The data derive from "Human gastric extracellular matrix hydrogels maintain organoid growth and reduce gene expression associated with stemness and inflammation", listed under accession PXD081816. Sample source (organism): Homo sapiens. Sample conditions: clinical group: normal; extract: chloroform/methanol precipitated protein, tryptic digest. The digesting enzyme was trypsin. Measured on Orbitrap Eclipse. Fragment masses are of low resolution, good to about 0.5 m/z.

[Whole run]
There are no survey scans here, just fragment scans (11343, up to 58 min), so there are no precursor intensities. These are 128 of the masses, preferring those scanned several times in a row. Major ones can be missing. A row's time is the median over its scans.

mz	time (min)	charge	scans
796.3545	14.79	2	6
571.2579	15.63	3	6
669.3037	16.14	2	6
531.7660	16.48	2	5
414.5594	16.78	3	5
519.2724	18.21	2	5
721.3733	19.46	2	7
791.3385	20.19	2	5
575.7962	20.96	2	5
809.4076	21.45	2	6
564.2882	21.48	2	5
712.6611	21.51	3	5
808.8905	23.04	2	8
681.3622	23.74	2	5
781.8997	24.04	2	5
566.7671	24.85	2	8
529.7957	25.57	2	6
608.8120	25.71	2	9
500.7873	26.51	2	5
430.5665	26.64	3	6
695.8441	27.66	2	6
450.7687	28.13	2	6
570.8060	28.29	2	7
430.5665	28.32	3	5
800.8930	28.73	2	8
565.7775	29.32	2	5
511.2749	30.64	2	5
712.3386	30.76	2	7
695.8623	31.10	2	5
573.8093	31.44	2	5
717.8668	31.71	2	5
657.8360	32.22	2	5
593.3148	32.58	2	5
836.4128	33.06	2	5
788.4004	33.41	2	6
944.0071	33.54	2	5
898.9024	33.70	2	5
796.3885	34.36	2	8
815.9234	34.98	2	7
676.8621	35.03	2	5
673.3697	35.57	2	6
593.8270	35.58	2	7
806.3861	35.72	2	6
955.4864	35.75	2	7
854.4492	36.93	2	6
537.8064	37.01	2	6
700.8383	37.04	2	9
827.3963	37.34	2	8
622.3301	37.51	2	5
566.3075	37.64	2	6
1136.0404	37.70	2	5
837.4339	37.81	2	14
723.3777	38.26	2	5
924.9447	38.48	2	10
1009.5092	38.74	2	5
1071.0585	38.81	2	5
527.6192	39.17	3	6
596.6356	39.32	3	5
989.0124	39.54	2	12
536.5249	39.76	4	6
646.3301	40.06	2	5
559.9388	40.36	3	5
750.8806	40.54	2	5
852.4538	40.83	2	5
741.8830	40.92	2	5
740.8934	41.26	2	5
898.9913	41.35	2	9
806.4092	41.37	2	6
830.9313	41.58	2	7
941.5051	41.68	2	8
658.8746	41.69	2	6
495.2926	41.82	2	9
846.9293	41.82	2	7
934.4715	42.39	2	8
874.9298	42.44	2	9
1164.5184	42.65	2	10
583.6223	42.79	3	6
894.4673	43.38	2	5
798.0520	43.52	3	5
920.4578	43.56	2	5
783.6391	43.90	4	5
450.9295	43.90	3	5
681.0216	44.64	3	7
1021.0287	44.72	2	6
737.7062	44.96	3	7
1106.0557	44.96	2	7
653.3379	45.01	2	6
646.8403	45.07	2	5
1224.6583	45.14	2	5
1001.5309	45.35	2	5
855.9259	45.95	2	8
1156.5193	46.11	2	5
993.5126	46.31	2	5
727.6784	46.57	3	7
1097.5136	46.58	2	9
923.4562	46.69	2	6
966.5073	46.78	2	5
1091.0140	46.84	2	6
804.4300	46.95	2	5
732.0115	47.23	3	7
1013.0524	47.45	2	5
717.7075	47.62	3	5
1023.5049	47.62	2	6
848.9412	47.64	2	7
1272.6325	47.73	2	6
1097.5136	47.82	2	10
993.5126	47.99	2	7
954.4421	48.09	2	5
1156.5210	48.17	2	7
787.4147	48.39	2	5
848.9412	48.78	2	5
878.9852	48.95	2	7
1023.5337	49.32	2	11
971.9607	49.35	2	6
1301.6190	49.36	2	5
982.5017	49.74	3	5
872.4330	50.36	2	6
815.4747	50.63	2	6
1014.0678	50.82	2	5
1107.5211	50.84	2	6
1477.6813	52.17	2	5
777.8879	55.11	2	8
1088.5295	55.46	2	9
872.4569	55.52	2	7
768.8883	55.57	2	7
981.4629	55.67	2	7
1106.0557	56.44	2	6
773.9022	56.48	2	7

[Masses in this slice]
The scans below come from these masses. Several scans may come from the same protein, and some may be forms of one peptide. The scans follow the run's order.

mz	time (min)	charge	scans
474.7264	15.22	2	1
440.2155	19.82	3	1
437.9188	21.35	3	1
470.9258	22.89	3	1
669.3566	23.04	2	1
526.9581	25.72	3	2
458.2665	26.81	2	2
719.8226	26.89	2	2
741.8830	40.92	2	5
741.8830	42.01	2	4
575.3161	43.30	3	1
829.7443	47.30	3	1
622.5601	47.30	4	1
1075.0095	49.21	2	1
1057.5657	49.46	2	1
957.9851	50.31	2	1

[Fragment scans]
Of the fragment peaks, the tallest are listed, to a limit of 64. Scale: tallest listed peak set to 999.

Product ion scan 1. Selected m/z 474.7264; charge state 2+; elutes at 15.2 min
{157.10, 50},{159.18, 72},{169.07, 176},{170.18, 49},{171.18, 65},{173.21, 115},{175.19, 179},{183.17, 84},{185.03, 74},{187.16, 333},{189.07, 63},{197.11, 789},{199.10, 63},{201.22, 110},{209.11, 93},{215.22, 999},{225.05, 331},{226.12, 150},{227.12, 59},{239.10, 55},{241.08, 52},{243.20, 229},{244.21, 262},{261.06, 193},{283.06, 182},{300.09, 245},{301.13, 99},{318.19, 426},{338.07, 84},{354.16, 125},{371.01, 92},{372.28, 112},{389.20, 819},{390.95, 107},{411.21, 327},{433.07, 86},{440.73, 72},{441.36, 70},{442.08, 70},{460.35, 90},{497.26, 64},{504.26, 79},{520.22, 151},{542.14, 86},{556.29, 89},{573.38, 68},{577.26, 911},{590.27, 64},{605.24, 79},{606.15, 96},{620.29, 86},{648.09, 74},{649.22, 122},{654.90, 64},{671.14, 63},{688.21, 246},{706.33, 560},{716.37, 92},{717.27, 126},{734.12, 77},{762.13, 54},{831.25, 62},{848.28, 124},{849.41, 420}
Assigned peaks: 261.06 y2, 318.19 y3, 389.20 y4, 520.22 y5, 577.26 y6, 706.33 y7, 243.20 b2, 372.28 b3, 688.21 b7, 244.21 y2-17, 300.09 y3-18, 225.05 b2-18, 354.16 b3-18, 411.21 b4-18, 542.14 b5-18, 215.22 a2
Possible identities:
  ELEGMAGNK 99%
From: Collagen alpha-5(VI) chain (COL6A5, A8TX70)

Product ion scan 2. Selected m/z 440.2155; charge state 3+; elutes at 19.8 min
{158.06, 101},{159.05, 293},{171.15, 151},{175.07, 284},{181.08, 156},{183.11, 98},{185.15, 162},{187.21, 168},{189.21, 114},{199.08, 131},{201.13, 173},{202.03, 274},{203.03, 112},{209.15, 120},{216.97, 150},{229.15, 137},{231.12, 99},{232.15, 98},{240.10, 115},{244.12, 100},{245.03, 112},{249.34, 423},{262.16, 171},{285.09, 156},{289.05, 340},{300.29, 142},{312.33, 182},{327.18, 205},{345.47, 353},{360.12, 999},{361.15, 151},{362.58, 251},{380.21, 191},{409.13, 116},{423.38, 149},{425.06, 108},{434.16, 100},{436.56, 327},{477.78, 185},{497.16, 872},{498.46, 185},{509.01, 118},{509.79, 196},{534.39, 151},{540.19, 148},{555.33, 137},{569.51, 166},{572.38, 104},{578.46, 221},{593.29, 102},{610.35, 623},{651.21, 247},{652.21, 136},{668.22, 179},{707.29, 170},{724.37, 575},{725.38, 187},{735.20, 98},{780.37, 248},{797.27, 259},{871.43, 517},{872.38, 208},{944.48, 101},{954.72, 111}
Assigned peaks: 175.07 y1, 289.05 y3, 360.12 y4, 497.16 y5, 249.34 y5^2, 724.37 y7, 362.58 y7^2, 871.43 y8, 436.56 y8^2, 509.79 y9^2, 158.06 y1-17, 593.29 y6-17, 159.05 a2, 610.35 y11^2 or y6, 361.15 y4 iso1, 725.38 y7 iso1, 872.38 y8 iso1
Possible identities:
  VSNM[+15.9949]FNLHAGGR 99%
From: Collagen alpha-5(VI) chain (COL6A5, A8TX70)

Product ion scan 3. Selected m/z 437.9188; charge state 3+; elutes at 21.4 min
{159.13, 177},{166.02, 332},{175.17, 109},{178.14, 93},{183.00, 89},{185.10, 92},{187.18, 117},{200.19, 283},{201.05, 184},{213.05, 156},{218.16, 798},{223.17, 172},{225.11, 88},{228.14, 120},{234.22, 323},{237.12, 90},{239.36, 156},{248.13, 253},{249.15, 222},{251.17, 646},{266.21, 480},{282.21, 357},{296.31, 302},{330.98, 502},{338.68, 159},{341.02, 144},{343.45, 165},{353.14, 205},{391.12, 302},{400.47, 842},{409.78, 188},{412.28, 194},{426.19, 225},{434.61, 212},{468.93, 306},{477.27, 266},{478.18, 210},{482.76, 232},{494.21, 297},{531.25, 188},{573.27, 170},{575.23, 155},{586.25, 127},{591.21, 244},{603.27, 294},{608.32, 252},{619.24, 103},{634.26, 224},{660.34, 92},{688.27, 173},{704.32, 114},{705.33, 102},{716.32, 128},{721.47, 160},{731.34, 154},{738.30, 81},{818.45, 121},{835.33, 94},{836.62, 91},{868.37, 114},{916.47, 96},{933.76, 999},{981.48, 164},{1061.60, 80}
Assigned peaks: 218.16 y2, 330.98 y3, 166.02 y3^2, 494.21 y4, 608.32 y5, 721.47 y6, 836.62 y7, 1061.60 y9, 531.25 y9^2, 400.47 y10^3, 251.17 b2, 591.21 b5, 296.31 b5^2, 704.32 b6, 818.45 b7, 981.48 b8, 200.19 y2-18, 477.27 y4-17, 223.17 a2, 409.78 b7^2 or y7-18^2
Possible identities:
  IHKPDLNYIAK 99%
From: Collagen alpha-5(VI) chain (COL6A5, A8TX70)

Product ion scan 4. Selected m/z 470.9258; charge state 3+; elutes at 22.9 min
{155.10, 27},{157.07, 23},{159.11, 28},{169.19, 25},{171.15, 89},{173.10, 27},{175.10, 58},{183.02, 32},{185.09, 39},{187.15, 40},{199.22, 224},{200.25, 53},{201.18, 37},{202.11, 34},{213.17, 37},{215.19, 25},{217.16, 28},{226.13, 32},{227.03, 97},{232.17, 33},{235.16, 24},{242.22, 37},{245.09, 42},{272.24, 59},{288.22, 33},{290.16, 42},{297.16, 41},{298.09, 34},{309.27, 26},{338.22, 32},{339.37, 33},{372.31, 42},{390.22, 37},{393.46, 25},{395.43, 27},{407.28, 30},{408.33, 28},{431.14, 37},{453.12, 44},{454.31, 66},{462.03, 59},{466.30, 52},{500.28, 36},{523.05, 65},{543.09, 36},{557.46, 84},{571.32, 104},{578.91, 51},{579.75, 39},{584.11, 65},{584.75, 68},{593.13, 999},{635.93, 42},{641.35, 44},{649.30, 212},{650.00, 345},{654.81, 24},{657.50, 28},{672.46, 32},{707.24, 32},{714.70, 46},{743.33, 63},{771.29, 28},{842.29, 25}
Assigned peaks: 175.10 y1, 290.16 y2, 453.12 y3, 593.13 y9^2, 649.30 y10^2, 227.03 b2, 390.22 b3, 199.22 a2
Possible identities:
  ILYLQVLDYDR 99%
From: Synaptotagmin-7 (SYT7, O43581)

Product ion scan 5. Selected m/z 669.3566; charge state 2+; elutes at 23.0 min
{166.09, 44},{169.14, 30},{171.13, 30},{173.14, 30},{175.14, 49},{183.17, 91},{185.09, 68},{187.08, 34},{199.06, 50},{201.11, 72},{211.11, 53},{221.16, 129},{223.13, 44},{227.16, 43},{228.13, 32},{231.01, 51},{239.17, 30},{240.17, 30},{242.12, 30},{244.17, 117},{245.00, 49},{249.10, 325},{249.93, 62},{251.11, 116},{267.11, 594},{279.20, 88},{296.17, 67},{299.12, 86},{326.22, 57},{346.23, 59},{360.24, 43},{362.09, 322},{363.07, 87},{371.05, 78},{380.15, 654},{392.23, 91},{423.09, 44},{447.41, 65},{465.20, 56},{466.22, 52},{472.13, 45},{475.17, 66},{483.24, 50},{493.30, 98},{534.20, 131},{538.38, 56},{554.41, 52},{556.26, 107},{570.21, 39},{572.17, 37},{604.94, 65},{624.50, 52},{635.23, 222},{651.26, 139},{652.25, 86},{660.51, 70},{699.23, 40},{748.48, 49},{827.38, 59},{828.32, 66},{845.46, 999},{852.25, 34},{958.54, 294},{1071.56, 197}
Assigned peaks: 534.20 y5, 635.23 y6, 748.48 y7, 845.46 y8, 958.54 y9, 1071.56 y10, 604.94 y11^2, 267.11 b2, 380.15 b3, 493.30 b4, 827.38 y8-18, 828.32 y8-17, 249.10 b2-18, 362.09 b3-18, 475.17 b4-18, 239.17 a2, 465.20 a4
Possible identities:
  EHLLPITGNSEK 99%
From: Collagen alpha-5(VI) chain (COL6A5, A8TX70)

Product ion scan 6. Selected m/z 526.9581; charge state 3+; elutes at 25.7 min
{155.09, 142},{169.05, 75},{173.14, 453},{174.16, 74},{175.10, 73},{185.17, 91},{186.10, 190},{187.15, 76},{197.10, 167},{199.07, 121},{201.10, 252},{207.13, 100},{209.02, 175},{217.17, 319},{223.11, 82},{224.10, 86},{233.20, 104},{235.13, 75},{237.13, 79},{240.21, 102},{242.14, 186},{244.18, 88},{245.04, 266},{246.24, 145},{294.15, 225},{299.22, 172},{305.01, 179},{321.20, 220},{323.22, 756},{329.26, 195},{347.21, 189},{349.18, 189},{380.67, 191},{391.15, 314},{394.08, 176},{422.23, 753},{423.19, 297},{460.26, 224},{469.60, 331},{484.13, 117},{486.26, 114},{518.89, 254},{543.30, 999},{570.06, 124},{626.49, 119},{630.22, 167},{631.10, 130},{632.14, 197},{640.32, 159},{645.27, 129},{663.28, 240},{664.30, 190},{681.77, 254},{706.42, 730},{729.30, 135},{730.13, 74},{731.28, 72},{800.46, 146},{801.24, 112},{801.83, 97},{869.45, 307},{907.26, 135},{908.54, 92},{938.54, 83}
Assigned peaks: 460.26 y5, 630.22 y7, 729.30 y8, 800.46 y9, 469.60 y10^2, 518.89 y11^2, 201.10 b2, 329.26 b3, 543.30 b5, 244.18 y2-17, 173.14 a2, 730.13 y8 iso1
Possible identities:
  AEQITVHAVGIGAANK 99%
From: Collagen alpha-5(VI) chain (COL6A5, A8TX70)

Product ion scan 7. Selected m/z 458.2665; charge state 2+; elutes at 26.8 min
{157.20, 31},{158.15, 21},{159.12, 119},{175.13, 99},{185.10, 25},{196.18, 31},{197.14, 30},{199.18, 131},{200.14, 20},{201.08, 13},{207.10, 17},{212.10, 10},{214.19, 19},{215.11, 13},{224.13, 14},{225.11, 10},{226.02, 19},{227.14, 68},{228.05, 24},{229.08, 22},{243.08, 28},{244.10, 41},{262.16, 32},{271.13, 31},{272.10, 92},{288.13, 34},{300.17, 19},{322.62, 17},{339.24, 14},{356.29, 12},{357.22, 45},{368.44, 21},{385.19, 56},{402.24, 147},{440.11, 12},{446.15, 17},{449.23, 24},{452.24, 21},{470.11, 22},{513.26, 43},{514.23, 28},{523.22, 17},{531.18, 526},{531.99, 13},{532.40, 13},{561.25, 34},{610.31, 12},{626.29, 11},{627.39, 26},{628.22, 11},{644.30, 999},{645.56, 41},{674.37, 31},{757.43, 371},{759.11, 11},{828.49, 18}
Assigned peaks: 175.13 y1, 288.13 y2, 402.24 y3, 531.18 y4, 644.30 y5, 757.43 y6, 159.12 b2, 272.10 b3, 271.13 y2-17, 513.26 y4-18, 627.39 y5-17, 244.10 a3, 357.22 a4, 449.23 parent-18^2, 531.99 y4 iso1
Possible identities:
  SAIIENLR 75%
  SALLENLR 25%
These differ only by I and L, which have the same mass.
From: Collagen alpha-5(VI) chain (COL6A5, A8TX70) (or a close relative)

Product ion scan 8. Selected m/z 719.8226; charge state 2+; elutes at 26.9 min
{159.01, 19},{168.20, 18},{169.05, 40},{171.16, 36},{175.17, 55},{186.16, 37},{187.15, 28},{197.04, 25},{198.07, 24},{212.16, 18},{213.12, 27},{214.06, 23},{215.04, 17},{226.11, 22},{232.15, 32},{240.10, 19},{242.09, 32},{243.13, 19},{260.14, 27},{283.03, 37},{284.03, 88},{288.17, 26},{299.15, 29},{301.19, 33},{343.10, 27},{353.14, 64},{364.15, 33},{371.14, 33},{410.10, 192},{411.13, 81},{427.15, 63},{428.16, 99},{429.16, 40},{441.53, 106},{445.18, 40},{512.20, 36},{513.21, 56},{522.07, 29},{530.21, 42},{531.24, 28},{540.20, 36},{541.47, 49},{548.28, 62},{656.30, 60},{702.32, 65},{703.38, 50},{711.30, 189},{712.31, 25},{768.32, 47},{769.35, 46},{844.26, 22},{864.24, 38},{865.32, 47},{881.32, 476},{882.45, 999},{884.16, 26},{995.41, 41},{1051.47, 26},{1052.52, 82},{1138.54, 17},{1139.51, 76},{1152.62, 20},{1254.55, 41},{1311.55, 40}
Assigned peaks: 175.17 y1, 232.15 y2, 548.28 y5, 768.32 y7, 881.32 y8, 441.53 y8^2, 1051.47 y10, 1138.54 y11, 186.16 b2, 301.19 b3, 445.18 b5, 169.05 b2-17, 283.03 b3-18, 284.03 b3-17, 371.14 b4-17, 427.15 b5-18, 428.16 b5-17, 540.20 b6-18, 429.16 b5-17 iso1
Possible identities:
  QGDSGIP[+15.9949]GYGQMGR 99%
From: Collagen alpha-5(VI) chain (COL6A5, A8TX70)

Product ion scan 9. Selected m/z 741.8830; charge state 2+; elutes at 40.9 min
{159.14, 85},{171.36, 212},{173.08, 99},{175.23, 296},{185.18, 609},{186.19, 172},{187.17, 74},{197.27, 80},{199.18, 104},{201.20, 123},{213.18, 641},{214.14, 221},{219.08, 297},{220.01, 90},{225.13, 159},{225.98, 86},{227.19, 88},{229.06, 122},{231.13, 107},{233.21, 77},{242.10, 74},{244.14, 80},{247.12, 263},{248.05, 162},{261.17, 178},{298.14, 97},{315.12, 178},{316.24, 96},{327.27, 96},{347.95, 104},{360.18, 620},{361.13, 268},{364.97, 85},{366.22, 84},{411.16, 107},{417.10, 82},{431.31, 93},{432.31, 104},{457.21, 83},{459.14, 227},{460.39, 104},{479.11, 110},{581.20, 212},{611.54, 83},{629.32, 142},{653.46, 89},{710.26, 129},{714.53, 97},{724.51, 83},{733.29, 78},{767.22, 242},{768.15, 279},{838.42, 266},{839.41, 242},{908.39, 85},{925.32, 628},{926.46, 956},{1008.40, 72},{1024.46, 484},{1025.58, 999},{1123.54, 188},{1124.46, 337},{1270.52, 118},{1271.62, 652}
Assigned peaks: 175.23 y1, 581.20 y4, 710.26 y5, 767.22 y6, 838.42 y7, 925.32 y8, 1024.46 y9, 1123.54 y10, 1270.52 y11, 213.18 b2, 360.18 b3, 459.14 b4, 908.39 y8-17, 185.18 a2, 431.31 a4
Possible identities:
  VIFVVSAGENYER 99%
From: Collagen alpha-5(VI) chain (COL6A5, A8TX70)

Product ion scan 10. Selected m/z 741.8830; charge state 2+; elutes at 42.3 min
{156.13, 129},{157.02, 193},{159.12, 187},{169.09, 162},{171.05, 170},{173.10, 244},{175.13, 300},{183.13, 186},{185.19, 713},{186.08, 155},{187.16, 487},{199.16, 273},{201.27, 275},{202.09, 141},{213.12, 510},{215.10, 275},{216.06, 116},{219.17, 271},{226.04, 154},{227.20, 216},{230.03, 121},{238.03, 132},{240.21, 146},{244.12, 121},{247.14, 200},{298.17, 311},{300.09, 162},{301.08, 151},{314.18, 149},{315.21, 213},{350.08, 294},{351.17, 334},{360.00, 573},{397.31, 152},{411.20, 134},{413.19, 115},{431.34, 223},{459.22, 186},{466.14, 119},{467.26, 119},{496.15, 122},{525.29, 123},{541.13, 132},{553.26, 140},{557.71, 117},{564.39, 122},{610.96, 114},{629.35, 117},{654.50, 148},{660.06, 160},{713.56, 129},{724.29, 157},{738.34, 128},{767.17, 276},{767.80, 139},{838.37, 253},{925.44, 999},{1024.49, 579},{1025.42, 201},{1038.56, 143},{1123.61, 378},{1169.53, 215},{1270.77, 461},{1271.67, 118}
Same precursor as scan 9. The peaks in common include that scan's b4, y1, y6, y7, y8, y9, y10 and y11.
Assigned peaks: 175.13 y1, 467.26 y3, 767.17 y6, 838.37 y7, 925.44 y8, 1024.49 y9, 1123.61 y10, 1270.77 y11, 213.12 b2, 360.00 b3, 459.22 b4, 157.02 y1-18, 185.19 a2, 431.34 a4, 1025.42 y9 iso1, 1271.67 y11 iso1
Possible identities:
  VIFVVSAGENYER 99%
From: Collagen alpha-5(VI) chain (COL6A5, A8TX70)

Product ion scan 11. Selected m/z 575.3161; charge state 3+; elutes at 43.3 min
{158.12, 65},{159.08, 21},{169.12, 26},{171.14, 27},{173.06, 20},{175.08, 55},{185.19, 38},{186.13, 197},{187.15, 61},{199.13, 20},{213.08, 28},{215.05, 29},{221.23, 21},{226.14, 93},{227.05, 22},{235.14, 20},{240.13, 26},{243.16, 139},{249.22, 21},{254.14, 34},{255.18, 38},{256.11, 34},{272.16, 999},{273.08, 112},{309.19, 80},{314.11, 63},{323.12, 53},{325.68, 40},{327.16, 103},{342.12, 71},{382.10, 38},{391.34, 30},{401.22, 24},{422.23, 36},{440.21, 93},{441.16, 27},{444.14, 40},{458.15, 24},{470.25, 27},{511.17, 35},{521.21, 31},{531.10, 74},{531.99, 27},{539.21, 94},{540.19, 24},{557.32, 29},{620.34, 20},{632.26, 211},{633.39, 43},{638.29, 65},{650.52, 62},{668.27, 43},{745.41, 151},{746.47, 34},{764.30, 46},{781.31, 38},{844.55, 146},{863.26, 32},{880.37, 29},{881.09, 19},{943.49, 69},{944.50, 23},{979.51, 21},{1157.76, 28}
Assigned peaks: 175.08 y1, 272.16 y2, 444.14 y4, 632.26 y6, 745.41 y7, 844.55 y8, 943.49 y9, 1157.76 y11, 186.13 b2, 243.16 b3, 342.12 b4, 668.27 b7, 781.31 b8, 391.34 b8^2, 880.37 b9, 979.51 b10, 254.14 y2-18, 169.12 b2-17, 226.14 b3-17, 215.05 a3, 539.21 a6, 633.39 y6 iso1, 746.47 y7 iso1, 944.50 y9 iso1
Possible identities:
  NAGVPQTLVVITSGDPR 99%
From: Collagen alpha-5(VI) chain (COL6A5, A8TX70)

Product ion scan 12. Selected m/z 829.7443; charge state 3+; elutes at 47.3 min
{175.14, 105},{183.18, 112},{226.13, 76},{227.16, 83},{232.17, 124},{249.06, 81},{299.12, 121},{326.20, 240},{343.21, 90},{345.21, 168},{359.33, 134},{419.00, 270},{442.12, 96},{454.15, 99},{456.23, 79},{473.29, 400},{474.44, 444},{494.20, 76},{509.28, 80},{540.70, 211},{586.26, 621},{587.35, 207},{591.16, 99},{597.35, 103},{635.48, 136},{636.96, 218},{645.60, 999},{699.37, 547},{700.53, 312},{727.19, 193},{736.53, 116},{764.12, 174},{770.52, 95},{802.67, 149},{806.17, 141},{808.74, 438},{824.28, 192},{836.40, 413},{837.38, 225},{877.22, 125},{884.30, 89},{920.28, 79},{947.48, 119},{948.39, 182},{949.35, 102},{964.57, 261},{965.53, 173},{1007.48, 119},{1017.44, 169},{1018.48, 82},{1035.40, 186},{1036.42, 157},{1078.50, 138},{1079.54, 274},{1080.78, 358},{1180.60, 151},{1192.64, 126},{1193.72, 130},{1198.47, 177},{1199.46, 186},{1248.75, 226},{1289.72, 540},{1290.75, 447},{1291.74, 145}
Assigned peaks: 175.14 y1, 232.17 y2, 345.21 y3, 473.29 y4, 586.26 y5, 699.37 y6, 836.40 y7, 964.57 y8, 1079.54 y9, 1192.64 y10, 1289.72 y11, 645.60 y11^2, 727.19 y12^2, 770.52 y13^2, 806.17 y14^2, 764.12 b6, 877.22 b7, 948.39 b8, 1035.40 b9, 1198.47 b10, 456.23 y4-17, 947.48 y8-17, 226.13 b2-18, 227.16 b2-17, 1017.44 b9-18, 509.28 b9-18^2, 920.28 a8, 587.35 y5 iso1, 700.53 y6 iso1, 837.38 y7 iso1, 949.35 b8 iso1, 965.53 y8 iso1, 1018.48 b9-18 iso1, 1290.75 y11 iso1
Possible identities:
  KDDM[+15.9949]EELASYPLDQHLIQLGR 99%
From: Collagen alpha-5(VI) chain (COL6A5, A8TX70)

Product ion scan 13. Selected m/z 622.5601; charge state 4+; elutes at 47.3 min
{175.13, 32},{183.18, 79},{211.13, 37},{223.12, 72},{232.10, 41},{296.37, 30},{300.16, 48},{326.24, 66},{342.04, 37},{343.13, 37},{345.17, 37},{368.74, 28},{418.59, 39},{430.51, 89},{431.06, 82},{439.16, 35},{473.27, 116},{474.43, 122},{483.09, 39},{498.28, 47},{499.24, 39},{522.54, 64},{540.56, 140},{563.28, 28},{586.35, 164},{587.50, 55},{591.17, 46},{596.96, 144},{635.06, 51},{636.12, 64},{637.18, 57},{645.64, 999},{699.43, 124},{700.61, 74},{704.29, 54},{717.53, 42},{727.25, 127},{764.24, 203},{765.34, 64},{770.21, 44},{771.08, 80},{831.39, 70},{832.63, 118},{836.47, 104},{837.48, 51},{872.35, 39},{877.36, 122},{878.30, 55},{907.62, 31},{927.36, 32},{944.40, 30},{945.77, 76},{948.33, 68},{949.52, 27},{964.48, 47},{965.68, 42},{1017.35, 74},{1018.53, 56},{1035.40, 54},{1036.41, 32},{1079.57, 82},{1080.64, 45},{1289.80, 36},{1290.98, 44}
Same neutral mass as scan 12, at another charge and at about the same time. Shared peaks include scan 12's y5, y6, y7, y8, y9, y11, y11^2 and y12^2.
Assigned peaks: 175.13 y1, 232.10 y2, 345.17 y3, 473.27 y4, 586.35 y5, 699.43 y6, 836.47 y7, 964.48 y8, 1079.57 y9, 540.56 y9^2, 596.96 y10^2, 1289.80 y11, 645.64 y11^2, 727.25 y12^2, 764.24 b6, 877.36 b7, 439.16 b7^2, 948.33 b8, 1035.40 b9, 1017.35 b9-18, 587.50 y5 iso1, 700.61 y6 iso1, 765.34 b6 iso1, 837.48 y7 iso1, 878.30 b7 iso1, 949.52 b8 iso1, 1018.53 b9-18 iso1, 1036.41 b9 iso1, 1080.64 y9 iso1
Possible identities:
  KDDM[+15.9949]EELASYPLDQHLIQLGR 99%
From: Collagen alpha-5(VI) chain (COL6A5, A8TX70)

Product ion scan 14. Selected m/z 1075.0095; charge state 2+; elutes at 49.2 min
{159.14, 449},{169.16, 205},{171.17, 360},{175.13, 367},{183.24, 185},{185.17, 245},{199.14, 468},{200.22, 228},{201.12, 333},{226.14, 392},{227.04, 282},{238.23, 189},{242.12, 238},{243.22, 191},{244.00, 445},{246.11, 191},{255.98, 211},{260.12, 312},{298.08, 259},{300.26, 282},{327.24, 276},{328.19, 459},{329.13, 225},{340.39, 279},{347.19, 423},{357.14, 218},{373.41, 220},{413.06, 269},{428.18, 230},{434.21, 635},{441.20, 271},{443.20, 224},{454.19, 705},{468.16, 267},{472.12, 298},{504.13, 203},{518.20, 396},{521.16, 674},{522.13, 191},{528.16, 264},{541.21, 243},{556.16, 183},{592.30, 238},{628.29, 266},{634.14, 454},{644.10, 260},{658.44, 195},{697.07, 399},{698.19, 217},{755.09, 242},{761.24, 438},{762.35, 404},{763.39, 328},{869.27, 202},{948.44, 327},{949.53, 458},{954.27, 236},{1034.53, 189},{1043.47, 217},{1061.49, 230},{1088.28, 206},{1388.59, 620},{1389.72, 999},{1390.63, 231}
Assigned peaks: 260.12 y2, 347.19 y3, 434.21 y4, 521.16 y5, 634.14 y6, 948.44 y8, 1061.49 y9, 1388.59 y12, 244.00 b2, 761.24 b7, 1088.28 b10, 242.12 y2-18, 504.13 y5-17, 1043.47 y9-18, 628.29 b6-18, 159.14 Imm-W, 522.13 y5 iso1
Possible identities:
  KDPTGM[+15.9949]DPDDIWQLSSSLK 99%
From: Signal peptidase complex subunit 2 (SPCS2, Q15005)

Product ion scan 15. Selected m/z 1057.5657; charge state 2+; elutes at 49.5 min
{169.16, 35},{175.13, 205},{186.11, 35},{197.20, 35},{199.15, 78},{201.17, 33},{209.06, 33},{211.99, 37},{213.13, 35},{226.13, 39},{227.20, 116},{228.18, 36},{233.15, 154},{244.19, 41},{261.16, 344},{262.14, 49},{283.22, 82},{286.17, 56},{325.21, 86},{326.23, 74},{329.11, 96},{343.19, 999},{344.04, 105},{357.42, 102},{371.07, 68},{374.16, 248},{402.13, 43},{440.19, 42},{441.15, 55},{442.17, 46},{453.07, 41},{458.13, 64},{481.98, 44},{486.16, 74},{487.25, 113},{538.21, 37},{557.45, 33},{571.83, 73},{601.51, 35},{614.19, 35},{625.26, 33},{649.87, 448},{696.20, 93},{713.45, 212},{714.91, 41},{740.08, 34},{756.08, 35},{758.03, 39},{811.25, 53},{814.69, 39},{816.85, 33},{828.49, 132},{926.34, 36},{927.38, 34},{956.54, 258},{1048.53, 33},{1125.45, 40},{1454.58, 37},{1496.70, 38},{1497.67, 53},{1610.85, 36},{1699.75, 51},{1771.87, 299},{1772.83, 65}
Assigned peaks: 175.13 y1, 343.19 y3, 458.13 y4, 614.19 y5, 713.45 y6, 828.49 y7, 571.83 y10^2, 649.87 y12^2, 758.03 y14^2, 261.16 b2, 374.16 b3, 487.25 b4, 1771.87 b16, 325.21 y3-18, 440.19 y4-18, 441.15 y4-17, 696.20 y6-17, 811.25 y7-17, 926.34 y8-17, 1125.45 y10-17, 1496.70 y14-18, 1497.67 y14-17, 1610.85 y15-17, 233.15 a2, 1048.53 parent-18^2, 1772.83 b16 iso1
Possible identities:
  FLILITDGVAQDDVRDPAR 99%
From: Collagen alpha-5(VI) chain (COL6A5, A8TX70)

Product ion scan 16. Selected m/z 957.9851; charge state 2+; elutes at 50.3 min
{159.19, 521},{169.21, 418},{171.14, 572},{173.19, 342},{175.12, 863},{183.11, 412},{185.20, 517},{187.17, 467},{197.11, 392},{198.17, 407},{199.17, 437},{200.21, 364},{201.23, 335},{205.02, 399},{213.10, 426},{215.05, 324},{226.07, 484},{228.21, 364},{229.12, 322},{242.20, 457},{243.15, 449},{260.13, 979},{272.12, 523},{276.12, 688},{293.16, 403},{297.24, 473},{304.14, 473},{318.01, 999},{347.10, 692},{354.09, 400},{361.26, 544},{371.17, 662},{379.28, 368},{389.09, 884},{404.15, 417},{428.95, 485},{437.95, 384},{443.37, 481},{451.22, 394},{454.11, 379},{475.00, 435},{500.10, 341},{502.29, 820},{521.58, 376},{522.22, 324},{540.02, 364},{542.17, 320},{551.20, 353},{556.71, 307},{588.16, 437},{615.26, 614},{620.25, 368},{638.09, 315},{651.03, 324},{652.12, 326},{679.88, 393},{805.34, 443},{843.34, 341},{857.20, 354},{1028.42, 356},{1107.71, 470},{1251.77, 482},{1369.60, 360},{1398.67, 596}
Assigned peaks: 260.13 y2, 502.29 y4, 615.26 y5, 1107.71 y9, 1251.77 y11, 1398.67 y12, 171.14 b2, 318.01 b3, 242.20 y2-18, 389.09 y3 or b4
Possible identities:
  IGM[+15.9949]AQFGSNYQSIIELK 99%
From: Collagen alpha-5(VI) chain (COL6A5, A8TX70)

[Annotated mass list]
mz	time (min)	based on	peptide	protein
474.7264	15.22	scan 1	ELEGMAGNK	COL6A5
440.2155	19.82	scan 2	VSNM[+15.9949]FNLHAGGR	COL6A5
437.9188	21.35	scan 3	IHKPDLNYIAK	COL6A5
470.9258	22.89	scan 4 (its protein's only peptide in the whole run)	ILYLQVLDYDR	SYT7 (rests on one peptide)
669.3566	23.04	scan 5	EHLLPITGNSEK	COL6A5
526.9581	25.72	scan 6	AEQITVHAVGIGAANK	COL6A5
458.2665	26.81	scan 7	SAIIENLR (I or L uncertain)	COL6A5 (or a close relative)
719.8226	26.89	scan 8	QGDSGIP[+15.9949]GYGQMGR	COL6A5
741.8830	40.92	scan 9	VIFVVSAGENYER	COL6A5
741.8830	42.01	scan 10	VIFVVSAGENYER	COL6A5
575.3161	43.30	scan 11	NAGVPQTLVVITSGDPR	COL6A5
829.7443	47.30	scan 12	KDDM[+15.9949]EELASYPLDQHLIQLGR	COL6A5
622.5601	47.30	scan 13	KDDM[+15.9949]EELASYPLDQHLIQLGR	COL6A5
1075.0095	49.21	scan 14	KDPTGM[+15.9949]DPDDIWQLSSSLK	SPCS2
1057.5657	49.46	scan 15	FLILITDGVAQDDVRDPAR	COL6A5
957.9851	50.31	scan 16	IGM[+15.9949]AQFGSNYQSIIELK	COL6A5

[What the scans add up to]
- Scans 1, 2, 3, 5, 6, 7, 8, 9, 10, 11, 12, 13, 15 and 16: 12 peptides of Collagen alpha-5(VI) chain (COL6A5, A8TX70). These scans cover residues 568-583, 731-749, 875-882, 960-968, 1044-1060, 1091-1102, 1104-1120, 1148-1159, 1650-1663, 2081-2093 and 2121-2152 of its 2615 residues. 1 of the peptides could also come from a close relative.